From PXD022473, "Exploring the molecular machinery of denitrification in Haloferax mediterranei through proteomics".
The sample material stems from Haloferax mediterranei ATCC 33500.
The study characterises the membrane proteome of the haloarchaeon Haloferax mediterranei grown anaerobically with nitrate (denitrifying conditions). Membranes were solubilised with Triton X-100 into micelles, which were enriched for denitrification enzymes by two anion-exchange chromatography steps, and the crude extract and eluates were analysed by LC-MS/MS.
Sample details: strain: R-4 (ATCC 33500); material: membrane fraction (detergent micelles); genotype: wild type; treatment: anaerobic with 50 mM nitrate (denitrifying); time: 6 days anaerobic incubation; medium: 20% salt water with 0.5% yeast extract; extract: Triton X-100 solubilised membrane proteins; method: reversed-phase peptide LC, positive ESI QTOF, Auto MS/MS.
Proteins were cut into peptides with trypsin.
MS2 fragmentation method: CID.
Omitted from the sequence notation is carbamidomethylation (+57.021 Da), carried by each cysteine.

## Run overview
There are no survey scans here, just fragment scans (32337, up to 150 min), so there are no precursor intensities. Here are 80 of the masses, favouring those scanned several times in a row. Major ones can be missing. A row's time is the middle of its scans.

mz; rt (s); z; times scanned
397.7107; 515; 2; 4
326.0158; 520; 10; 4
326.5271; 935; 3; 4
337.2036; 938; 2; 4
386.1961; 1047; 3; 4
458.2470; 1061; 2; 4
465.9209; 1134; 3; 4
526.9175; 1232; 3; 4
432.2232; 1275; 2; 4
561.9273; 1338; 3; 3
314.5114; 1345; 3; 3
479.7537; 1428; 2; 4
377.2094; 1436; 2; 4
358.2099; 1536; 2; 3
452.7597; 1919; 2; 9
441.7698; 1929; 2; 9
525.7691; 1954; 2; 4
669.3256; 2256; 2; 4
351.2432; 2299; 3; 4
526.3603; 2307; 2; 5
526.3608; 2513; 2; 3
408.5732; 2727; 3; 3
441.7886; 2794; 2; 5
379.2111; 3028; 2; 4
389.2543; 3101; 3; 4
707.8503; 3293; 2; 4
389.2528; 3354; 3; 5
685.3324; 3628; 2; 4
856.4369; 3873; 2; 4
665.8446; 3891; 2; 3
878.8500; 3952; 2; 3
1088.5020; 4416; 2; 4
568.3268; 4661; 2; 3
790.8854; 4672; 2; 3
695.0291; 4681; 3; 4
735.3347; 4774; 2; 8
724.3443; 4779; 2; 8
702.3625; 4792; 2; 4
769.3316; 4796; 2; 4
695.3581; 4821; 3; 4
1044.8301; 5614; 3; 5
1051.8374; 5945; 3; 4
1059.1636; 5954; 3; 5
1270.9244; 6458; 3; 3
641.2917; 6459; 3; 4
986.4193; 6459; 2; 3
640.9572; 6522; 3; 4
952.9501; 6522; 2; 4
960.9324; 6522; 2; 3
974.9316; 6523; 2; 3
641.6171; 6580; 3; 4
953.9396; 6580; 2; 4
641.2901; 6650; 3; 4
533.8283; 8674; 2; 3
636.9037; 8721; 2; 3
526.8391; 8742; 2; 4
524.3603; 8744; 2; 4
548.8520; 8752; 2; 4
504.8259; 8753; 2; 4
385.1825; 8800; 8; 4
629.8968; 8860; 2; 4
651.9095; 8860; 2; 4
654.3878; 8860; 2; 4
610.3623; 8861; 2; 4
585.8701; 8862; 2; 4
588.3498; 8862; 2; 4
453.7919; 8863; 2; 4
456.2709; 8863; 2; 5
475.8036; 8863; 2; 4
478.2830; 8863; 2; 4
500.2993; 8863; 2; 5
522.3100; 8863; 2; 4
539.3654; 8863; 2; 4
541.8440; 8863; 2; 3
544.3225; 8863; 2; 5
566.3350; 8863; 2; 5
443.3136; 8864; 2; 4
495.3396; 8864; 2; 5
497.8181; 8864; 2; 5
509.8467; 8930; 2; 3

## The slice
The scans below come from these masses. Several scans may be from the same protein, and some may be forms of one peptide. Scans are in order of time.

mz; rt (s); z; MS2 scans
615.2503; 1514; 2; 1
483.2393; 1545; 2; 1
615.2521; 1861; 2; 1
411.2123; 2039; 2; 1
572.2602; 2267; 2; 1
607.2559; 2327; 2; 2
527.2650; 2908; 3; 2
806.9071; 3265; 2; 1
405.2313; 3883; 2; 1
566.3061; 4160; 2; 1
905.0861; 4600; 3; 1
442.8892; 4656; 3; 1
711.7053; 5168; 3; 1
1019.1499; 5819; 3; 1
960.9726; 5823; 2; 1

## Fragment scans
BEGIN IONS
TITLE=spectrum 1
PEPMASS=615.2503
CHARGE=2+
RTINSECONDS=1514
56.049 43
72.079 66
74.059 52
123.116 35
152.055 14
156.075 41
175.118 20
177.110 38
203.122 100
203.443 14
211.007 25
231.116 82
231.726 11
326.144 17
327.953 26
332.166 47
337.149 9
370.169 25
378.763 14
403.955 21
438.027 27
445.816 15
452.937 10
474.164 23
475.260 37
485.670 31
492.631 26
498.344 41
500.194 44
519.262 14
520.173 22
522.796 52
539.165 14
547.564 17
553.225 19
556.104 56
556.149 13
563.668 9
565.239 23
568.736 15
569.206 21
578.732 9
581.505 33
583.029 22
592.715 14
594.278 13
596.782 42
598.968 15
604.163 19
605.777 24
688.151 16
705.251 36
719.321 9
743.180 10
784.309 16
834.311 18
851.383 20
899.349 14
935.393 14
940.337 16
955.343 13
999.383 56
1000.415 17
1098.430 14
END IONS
Sequences that fit:
* MVTDMSGM[Oxidation]ADR: 0.80
* MVTDM[Oxidation]SGMADR: 0.10
From: NADH dehydrogenase, subunit M (Ubiquinone) (nuoM, I3R393)
Peak assignments for the first candidate: 72.079 (V immonium); 74.059 (T immonium); 175.118 (y(1)); 203.122 (a(2)); 231.116 (b(2)); 332.166 (b(3)); 500.194 (y(9)(2+)); 565.239 (y(5)); 999.383 (y(9))

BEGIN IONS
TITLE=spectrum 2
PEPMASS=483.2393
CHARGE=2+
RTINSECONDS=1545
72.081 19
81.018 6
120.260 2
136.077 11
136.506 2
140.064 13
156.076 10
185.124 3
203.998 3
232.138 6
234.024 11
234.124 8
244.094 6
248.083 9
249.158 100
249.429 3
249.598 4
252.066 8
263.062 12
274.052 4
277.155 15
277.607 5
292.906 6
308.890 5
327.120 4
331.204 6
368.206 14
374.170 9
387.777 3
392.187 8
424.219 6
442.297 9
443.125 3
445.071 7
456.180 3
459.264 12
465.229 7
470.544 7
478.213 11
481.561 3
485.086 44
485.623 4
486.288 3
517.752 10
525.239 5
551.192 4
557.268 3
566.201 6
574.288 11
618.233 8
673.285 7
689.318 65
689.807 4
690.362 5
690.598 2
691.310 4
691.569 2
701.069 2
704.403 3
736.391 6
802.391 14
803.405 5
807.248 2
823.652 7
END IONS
Sequences that fit:
* YLDDQVGR: 0.99
From: Sulfatase (HFX_1588, I3R4Y4)
Peak assignments: 72.081 (V immonium); 136.077 (Y immonium); 232.138 (y(2)); 249.158 (a(2)); 277.155 (b(2)); 331.204 (y(3)); 374.170 (b(3)-H2O); 392.187 (b(3)); 459.264 (y(4)); 557.268 (y(5)-NH3); 574.288 (y(5)); 618.233 (b(5)-NH3); 689.318 (y(6)); 802.391 (y(7))

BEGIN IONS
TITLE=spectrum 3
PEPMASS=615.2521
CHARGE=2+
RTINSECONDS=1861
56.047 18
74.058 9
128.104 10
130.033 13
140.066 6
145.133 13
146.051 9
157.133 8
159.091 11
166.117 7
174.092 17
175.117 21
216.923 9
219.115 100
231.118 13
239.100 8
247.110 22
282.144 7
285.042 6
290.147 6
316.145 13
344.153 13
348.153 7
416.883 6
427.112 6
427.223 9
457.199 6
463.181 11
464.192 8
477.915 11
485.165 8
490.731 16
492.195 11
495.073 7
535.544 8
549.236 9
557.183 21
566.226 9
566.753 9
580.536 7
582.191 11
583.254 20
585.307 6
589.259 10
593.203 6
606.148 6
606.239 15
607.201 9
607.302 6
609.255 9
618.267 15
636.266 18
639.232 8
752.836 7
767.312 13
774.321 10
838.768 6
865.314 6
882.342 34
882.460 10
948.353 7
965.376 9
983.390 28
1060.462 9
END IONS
Sequences that fit:
* M[Oxidation]VTDMSGMADR: 0.99
From: NADH dehydrogenase, subunit M (Ubiquinone) (nuoM, I3R393)
Peak assignments: 175.117 (y(1)); 219.115 (a(2)); 247.110 (b(2)); 290.147 (y(2)); 316.145 (VTD internal); 344.153 (y(3)-NH3); 348.153 (b(3)); 463.181 (b(4)); 492.195 (y(9)(2+)); 549.236 (y(5)); 606.239 (precursor-H2O(2+)); 618.267 (y(6)-H2O); 636.266 (y(6)); 767.312 (y(7)); 865.314 (y(8)-NH3); 882.342 (y(8)); 965.376 (y(9)-H2O); 983.390 (y(9))

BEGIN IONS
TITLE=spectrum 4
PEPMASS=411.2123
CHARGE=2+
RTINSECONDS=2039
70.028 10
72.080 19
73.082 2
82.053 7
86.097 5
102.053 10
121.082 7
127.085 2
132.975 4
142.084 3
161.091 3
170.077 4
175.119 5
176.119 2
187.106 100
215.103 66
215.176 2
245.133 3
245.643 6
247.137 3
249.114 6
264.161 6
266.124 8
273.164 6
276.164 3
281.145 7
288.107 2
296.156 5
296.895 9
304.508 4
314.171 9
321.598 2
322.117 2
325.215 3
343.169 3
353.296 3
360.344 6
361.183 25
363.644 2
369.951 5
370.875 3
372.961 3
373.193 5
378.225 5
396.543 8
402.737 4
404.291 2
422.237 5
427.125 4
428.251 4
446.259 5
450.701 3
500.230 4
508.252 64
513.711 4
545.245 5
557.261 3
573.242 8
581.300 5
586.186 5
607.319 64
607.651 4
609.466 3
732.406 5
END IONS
Sequences that fit:
* DVVFGER: 0.35
From: Sulfatase (HFX_1588, I3R4Y4), if the peptide is right
Peak assignments: 72.080 (V immonium); 73.082 (V immonium iso1); 175.119 (y(1)); 187.106 (a(2)); 215.103 (b(2)); 314.171 (b(3)); 343.169 (y(3)-H2O); 361.183 (y(3)); 508.252 (y(4)); 607.319 (y(5))

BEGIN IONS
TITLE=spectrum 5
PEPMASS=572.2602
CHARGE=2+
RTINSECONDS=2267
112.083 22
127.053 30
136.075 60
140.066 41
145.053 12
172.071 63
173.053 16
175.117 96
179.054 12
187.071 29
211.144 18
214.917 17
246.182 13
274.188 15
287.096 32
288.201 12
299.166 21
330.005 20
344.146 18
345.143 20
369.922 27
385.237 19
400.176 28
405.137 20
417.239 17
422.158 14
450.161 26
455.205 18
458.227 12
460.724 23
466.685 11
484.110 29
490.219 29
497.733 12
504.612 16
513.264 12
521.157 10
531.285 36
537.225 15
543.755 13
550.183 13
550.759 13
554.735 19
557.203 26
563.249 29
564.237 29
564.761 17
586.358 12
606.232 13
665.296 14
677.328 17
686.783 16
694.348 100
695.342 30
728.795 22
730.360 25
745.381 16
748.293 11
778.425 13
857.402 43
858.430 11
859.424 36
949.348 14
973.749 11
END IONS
Sequences that fit:
* GNDYYNELR: 0.99
From: Sulfatase (HFX_1588, I3R4Y4)
Peak assignments: 136.075 (Y immonium); 172.071 (b(2)); 175.117 (y(1)); 287.096 (b(3)); 288.201 (y(2)); 417.239 (y(3)); 450.161 (b(4)); 513.264 (y(4)-H2O); 531.285 (y(4)); 563.249 (precursor-H2O(2+)); 677.328 (y(5)-NH3); 694.348 (y(5)); 857.402 (y(6))

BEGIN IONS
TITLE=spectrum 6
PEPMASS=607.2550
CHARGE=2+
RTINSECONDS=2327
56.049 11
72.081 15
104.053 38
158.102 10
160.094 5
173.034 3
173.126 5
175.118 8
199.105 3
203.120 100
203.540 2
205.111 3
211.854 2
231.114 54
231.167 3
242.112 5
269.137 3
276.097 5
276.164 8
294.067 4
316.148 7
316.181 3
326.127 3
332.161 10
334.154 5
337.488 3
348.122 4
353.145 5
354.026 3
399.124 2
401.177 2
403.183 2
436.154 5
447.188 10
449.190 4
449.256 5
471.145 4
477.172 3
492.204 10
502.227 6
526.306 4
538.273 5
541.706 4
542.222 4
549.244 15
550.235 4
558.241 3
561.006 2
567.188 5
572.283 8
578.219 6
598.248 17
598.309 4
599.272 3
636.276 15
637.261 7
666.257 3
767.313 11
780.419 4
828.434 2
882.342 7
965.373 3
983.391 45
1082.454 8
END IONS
Against scan 3, this peptide measures about 15.99 Da lighter. Recurring here: scan 3's y(1), y(5), y(6), y(7), y(8), y(9) and y(9)(2+). Shifted by that mass: that scan's b(2) to 231.114, b(3) to 332.161, b(4) to 447.188.
Sequences that fit:
* MVTDMSGMADR: 0.99
From: NADH dehydrogenase, subunit M (Ubiquinone) (nuoM, I3R393)
Peak assignments: 72.081 (V immonium); 104.053 (M immonium); 175.118 (y(1)); 203.120 (a(2)); 231.114 (b(2)); 316.148 (VTD internal); 332.161 (b(3)); 348.122 (TDM internal); 447.188 (b(4)); 492.204 (y(9)(2+)); 549.244 (y(5)); 598.248 (precursor-H2O(2+)); 636.276 (y(6)); 767.313 (y(7)); 882.342 (y(8)); 965.373 (y(9)-H2O); 983.391 (y(9)); 1082.454 (y(10))

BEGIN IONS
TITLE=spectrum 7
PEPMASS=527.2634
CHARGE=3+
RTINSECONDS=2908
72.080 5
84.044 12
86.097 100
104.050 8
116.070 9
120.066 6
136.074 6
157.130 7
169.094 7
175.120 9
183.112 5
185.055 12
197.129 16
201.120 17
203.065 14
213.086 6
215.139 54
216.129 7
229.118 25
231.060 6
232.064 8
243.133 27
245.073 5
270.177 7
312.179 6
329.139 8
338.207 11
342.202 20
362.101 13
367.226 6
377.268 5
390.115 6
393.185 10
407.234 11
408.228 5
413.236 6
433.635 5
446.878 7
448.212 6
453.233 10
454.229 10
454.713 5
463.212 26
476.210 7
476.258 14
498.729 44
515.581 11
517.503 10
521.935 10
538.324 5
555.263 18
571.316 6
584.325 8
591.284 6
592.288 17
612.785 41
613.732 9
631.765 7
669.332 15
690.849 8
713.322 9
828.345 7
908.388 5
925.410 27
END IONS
Sequences that fit:
* EILDIAPDGSEQHR: 0.99
From: Multisubunit Na+/H+ antiporter subunit MnhB (HFX_1069, I3R3H5)
Peak assignments: 84.044 (E-H2O immonium); 86.097 (L/I immonium); 175.120 (y(1)); 213.086 (PD internal); 215.139 (a(2)); 229.118 (LD internal); 243.133 (b(2)); 312.179 (y(2)); 338.207 (b(3)-H2O); 342.202 (ILD internal); 413.236 (LDIA internal); 453.233 (b(4)-H2O); 463.212 (y(8)(2+)); 498.729 (y(9)(2+)); 555.263 (y(10)(2+)); 584.325 (b(5)); 612.785 (y(11)(2+)); 669.332 (y(12)(2+)); 713.322 (y(6)); 828.345 (y(7)); 908.388 (y(8)-NH3); 925.410 (y(8))

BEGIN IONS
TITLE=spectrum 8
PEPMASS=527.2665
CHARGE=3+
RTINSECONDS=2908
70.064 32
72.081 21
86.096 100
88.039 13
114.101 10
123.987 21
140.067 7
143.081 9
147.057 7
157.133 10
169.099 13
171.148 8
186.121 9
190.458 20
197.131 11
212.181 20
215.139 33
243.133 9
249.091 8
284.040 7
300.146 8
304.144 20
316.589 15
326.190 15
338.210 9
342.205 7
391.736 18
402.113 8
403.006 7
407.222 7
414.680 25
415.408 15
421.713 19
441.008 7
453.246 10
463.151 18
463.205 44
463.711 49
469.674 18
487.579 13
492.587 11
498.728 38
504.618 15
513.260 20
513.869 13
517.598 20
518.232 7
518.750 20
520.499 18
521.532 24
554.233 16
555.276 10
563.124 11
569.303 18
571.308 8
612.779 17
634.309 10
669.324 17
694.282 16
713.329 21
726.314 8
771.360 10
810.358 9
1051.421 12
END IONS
The same precursor as scan 7 and at about the same time. Shared peaks include that scan's b(2), y(6), y(8)(2+), y(9)(2+), y(10)(2+), y(11)(2+) and y(12)(2+).
Sequences that fit:
* EILDIAPDGSEQHR: 0.90
From: Multisubunit Na+/H+ antiporter subunit MnhB (HFX_1069, I3R3H5)
Peak assignments: 70.064 (P immonium); 86.096 (L/I immonium); 88.039 (D immonium); 215.139 (a(2)); 243.133 (b(2)); 338.210 (b(3)-H2O); 414.680 (y(7)(2+)); 463.205 (y(8)(2+)); 463.711 (y(8)(2+) iso1); 498.728 (y(9)(2+)); 555.276 (y(10)(2+)); 612.779 (y(11)(2+)); 669.324 (y(12)(2+)); 713.329 (y(6)); 810.358 (y(7)-H2O)

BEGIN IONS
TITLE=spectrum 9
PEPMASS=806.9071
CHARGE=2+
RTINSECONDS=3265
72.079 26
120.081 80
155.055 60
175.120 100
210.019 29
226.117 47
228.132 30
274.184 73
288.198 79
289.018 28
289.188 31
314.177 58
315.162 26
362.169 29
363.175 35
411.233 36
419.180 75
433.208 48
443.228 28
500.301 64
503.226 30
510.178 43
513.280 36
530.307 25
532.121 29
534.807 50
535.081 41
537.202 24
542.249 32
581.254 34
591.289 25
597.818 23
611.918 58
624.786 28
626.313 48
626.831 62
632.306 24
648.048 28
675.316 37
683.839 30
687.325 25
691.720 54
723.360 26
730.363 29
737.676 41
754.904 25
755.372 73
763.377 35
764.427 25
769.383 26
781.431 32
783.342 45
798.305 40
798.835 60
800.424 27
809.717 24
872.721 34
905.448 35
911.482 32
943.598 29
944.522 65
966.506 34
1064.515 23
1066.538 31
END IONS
Sequences that fit:
* VFDVADGEHIQNIR: 0.90
From: Sulfatase (HFX_1588, I3R4Y4)
Peak assignments: 72.079 (V immonium); 120.081 (F immonium); 175.120 (y(1)); 288.198 (y(2)); 362.169 (b(3)); 433.208 (FDVA internal); 443.228 (b(4)-H2O); 513.280 (y(4)-NH3); 530.307 (y(4)); 542.249 (b(10)(2+)); 626.313 (y(11)(2+)); 675.316 (y(12)-NH3(2+)); 683.839 (y(12)(2+)); 966.506 (y(8)); 1064.515 (y(9)-NH3)

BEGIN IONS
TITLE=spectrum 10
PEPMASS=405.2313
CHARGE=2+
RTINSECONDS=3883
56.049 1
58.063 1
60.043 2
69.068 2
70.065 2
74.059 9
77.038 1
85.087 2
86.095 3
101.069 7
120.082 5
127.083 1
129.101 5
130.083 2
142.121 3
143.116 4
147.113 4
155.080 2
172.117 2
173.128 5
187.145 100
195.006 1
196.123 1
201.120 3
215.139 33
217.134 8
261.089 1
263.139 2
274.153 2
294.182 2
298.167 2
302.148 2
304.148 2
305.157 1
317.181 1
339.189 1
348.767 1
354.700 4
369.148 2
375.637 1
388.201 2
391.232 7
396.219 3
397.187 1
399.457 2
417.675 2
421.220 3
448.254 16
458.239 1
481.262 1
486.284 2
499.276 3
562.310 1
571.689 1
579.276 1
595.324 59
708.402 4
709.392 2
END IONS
Sequences that fit:
* TLFGPFK: 0.99
From: NADH dehydrogenase, subunit M (Ubiquinone) (nuoM, I3R393)
Peak assignments: 70.065 (P immonium); 74.059 (a(1)); 86.095 (L/I immonium); 120.082 (F immonium); 129.101 (y(1)-H2O); 147.113 (y(1)); 155.080 (GP internal); 187.145 (a(2)); 215.139 (b(2)); 294.182 (y(2)); 298.167 (y(5)(2+)); 302.148 (FGP internal); 391.232 (y(3)); 448.254 (y(4)); 595.324 (y(5)); 708.402 (y(6))

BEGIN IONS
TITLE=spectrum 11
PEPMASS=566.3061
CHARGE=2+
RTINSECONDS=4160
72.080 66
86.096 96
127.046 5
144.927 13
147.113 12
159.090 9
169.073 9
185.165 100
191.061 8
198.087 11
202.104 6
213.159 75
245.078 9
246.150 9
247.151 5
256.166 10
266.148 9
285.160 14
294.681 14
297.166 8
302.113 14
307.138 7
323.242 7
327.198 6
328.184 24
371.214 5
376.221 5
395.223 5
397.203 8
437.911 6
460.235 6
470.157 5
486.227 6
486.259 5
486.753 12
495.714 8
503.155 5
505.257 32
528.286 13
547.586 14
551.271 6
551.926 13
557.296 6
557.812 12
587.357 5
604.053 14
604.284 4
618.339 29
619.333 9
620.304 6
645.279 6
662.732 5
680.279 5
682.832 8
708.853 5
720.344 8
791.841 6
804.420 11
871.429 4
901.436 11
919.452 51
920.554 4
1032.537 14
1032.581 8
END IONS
Sequences that fit:
* VLDWLETAGK: 0.99
From: Sulfatase (HFX_1588, I3R4Y4)
Peak assignments: 72.080 (V immonium); 86.096 (L/I immonium); 147.113 (y(1)); 159.090 (W immonium); 185.165 (a(2)); 213.159 (b(2)); 302.113 (DW internal); 328.184 (b(3)); 376.221 (y(4)); 460.235 (y(8)(2+)); 505.257 (y(5)); 557.296 (precursor-H2O(2+)); 618.339 (y(6)); 804.420 (y(7)); 901.436 (y(8)-H2O); 919.452 (y(8)); 1032.537 (y(9))

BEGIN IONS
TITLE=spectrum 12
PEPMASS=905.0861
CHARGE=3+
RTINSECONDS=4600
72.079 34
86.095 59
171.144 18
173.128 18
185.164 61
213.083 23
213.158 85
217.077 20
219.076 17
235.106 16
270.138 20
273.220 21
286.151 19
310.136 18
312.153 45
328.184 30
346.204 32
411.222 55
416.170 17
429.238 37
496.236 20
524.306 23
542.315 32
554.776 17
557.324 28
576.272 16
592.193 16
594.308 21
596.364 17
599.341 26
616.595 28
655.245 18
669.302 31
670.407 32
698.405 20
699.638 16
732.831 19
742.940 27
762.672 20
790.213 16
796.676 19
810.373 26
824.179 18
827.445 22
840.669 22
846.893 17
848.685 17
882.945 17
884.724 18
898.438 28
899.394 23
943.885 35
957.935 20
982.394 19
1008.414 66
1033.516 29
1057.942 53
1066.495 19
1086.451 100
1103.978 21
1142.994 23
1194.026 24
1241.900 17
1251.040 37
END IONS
Sequences that fit:
* LVDTLGVEFDGDDGGDREFSDAVER: 0.90
From: Sulfatase (HFX_1588, I3R4Y4)
Peak assignments: 72.079 (V immonium); 86.095 (L/I immonium); 185.164 (a(2)); 213.158 (b(2)); 235.106 (FS internal); 286.151 (y(2)-H2O); 328.184 (b(3)); 411.222 (b(4)-H2O); 524.306 (b(5)-H2O); 542.315 (b(5)); 599.341 (b(6)); 669.302 (y(12)(2+)); 670.407 (a(7)); 698.405 (b(7)); 827.445 (b(8)); 899.394 (precursor-NH3(3+)); 943.885 (y(17)(2+)); 1008.414 (y(18)(2+)); 1057.942 (y(19)(2+)); 1086.451 (y(20)(2+)); 1142.994 (y(21)(2+)); 1251.040 (y(23)(2+))

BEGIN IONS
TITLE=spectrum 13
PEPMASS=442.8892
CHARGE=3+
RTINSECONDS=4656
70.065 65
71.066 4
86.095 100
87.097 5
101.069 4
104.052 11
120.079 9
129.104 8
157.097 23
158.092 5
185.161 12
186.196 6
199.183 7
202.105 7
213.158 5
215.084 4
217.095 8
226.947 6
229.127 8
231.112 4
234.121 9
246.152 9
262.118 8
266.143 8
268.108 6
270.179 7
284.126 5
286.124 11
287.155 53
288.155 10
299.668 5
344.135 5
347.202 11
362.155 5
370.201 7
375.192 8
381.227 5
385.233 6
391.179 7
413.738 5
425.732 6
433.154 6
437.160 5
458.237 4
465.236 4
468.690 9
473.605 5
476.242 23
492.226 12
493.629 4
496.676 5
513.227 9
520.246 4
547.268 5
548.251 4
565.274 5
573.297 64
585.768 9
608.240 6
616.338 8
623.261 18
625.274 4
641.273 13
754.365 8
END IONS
Sequences that fit:
* FNFTMLPETAR: 0.99
From: NADH dehydrogenase, subunit M (Ubiquinone) (nuoM, I3R393)
Peak assignments: 70.065 (P immonium); 71.066 (P immonium iso1); 86.095 (L/I immonium); 104.052 (M immonium); 120.079 (F immonium); 158.092 (y(1)-NH3); 229.127 (y(2)-NH3); 234.121 (a(2)); 246.152 (y(2)); 262.118 (b(2)); 287.155 (y(5)(2+)); 347.202 (y(3)); 391.179 (b(3)-H2O); 458.237 (y(4)-H2O); 476.242 (y(4)); 492.226 (b(4)-H2O); 573.297 (y(5)); 623.261 (b(5)-H2O); 641.273 (b(5)); 754.365 (b(6))

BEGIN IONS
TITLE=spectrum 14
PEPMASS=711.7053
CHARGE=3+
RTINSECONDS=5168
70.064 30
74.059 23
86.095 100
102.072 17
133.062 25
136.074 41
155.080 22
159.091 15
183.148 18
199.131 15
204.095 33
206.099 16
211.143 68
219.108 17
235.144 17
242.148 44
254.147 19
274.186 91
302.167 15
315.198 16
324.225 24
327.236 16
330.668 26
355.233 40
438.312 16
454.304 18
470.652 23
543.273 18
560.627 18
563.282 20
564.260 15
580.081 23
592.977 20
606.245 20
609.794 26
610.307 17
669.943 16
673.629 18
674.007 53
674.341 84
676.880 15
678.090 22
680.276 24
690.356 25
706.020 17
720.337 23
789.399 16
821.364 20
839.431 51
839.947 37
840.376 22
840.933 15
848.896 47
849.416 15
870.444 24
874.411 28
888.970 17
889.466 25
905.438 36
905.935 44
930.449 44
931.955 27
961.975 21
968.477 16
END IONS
Sequences that fit:
* LPILEEFTTSGGLDRDDVR: 0.60
From: Sulfatase (HFX_1588, I3R4Y4), if the peptide is right
Peak assignments: 70.064 (P immonium); 74.059 (T immonium); 86.095 (L/I immonium); 183.148 (a(2)); 211.143 (b(2)); 274.186 (y(2)); 324.225 (b(3)); 330.668 (y(5)(2+)); 706.020 (precursor-NH3(3+)); 840.376 (y(15)-NH3(2+)); 848.896 (y(15)(2+)); 870.444 (y(7)-H2O); 905.438 (y(16)(2+)); 905.935 (y(16)(2+) iso1); 930.449 (b(17)(2+)); 961.975 (y(17)(2+))

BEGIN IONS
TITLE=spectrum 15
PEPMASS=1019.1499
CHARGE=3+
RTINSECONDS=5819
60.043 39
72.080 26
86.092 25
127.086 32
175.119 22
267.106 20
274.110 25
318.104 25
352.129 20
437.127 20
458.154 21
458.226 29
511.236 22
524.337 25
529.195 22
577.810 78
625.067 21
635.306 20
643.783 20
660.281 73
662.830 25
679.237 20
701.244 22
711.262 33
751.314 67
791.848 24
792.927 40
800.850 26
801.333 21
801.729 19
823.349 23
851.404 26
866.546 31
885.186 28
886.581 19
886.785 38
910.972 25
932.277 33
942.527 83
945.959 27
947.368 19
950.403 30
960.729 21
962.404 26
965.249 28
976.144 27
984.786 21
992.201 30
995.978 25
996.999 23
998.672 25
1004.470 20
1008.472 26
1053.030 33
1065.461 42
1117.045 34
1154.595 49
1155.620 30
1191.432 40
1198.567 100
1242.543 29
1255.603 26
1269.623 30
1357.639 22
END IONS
Sequences that fit:
* SDGSEALYELPSETVVSDPDPELVESLR + a sodium ion in place of a proton (+21.982 Da) (site open): 0.40
From: Sulfatase (HFX_1588, I3R4Y4), if the peptide is right
Peak assignments: 72.080 (V immonium); 175.119 (y(1)); 458.154 (b(5)-H2O); 529.195 (b(6)-H2O); 577.810 (y(10)(2+)); 660.281 (b(7)); 823.349 (b(8)); 942.527 (y(8)); 995.978 (y(18)(2+)); 1065.461 (b(10)); 1117.045 (y(20)(2+)); 1154.595 (y(10)); 1198.567 (y(21)(2+)); 1269.623 (y(11))

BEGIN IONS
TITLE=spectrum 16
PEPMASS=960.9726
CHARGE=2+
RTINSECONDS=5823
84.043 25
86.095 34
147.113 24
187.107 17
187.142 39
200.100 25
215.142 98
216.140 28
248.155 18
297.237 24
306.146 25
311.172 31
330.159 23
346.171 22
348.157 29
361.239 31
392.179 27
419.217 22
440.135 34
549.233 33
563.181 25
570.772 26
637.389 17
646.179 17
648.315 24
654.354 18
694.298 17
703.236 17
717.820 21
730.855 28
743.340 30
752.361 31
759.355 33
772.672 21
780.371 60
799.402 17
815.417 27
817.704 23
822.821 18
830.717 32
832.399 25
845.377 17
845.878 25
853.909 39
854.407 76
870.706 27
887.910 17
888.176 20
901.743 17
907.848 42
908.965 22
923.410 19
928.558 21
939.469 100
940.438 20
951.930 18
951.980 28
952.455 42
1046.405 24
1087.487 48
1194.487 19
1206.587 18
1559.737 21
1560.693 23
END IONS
Sequences that fit:
* TLFGPFK[Carbamyl]FDGDYEITK: 0.25
From: NADH dehydrogenase, subunit M (Ubiquinone) (nuoM, I3R393), if the peptide is right
Peak assignments: 86.095 (L/I immonium); 147.113 (y(1)); 187.142 (a(2)); 215.142 (b(2)); 361.239 (y(3)); 743.340 (y(12)-NH3(2+)); 780.371 (y(13)(2+)); 845.377 (y(14)-NH3(2+)); 845.878 (y(14)-NH3(2+) iso1); 853.909 (y(14)(2+)); 854.407 (y(14)(2+) iso1); 887.910 (b(15)(2+)); 923.410 (y(8)-NH3); 940.438 (y(8)); 951.980 (precursor-H2O(2+)); 952.455 (precursor-NH3(2+)); 1087.487 (y(9)); 1559.737 (y(13)); 1560.693 (b(13))

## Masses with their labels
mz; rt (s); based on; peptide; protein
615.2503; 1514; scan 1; MVTDMSGM[Oxidation]ADR (site uncertain); nuoM
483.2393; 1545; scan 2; YLDDQVGR; Sulfatase (I3R4Y4)
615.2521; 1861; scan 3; M[Oxidation]VTDMSGMADR; nuoM
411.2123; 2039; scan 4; DVVFGER (only a guess); Sulfatase (I3R4Y4), if the peptide is right
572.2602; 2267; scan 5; GNDYYNELR; Sulfatase (I3R4Y4)
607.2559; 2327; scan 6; MVTDMSGMADR; nuoM
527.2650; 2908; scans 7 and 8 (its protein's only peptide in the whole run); EILDIAPDGSEQHR; Multisubunit Na+/H+ antiporter subunit MnhB (I3R3H5) (rests on one peptide)
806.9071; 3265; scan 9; VFDVADGEHIQNIR; Sulfatase (I3R4Y4)
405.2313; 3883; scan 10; TLFGPFK; nuoM
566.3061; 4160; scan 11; VLDWLETAGK; Sulfatase (I3R4Y4)
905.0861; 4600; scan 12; LVDTLGVEFDGDDGGDREFSDAVER; Sulfatase (I3R4Y4)
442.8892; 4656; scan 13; FNFTMLPETAR; nuoM
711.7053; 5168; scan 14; LPILEEFTTSGGLDRDDVR (uncertain); Sulfatase (I3R4Y4), if the peptide is right
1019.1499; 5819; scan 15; SDGSEALYELPSETVVSDPDPELVESLR + a sodium ion in place of a proton (+21.982 Da) (site open) (only a guess); Sulfatase (I3R4Y4), if the peptide is right
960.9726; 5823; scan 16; TLFGPFK[Carbamyl]FDGDYEITK (only a guess); nuoM, if the peptide is right

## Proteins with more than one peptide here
- Scans 1, 3, 6, 10 and 13: 3 peptides of NADH dehydrogenase, subunit M (Ubiquinone) (nuoM, I3R393). These scans cover residues 276-286, 372-382 and 450-456 of its 509 residues. Scan 16 may belong here too.
- Scans 2, 5, 9, 11 and 12: 5 peptides of Sulfatase (HFX_1588, I3R4Y4). These scans cover residues 156-164, 233-246, 274-291 and 453-477 of its 486 residues. Scans 4, 14 and 15 may belong here too.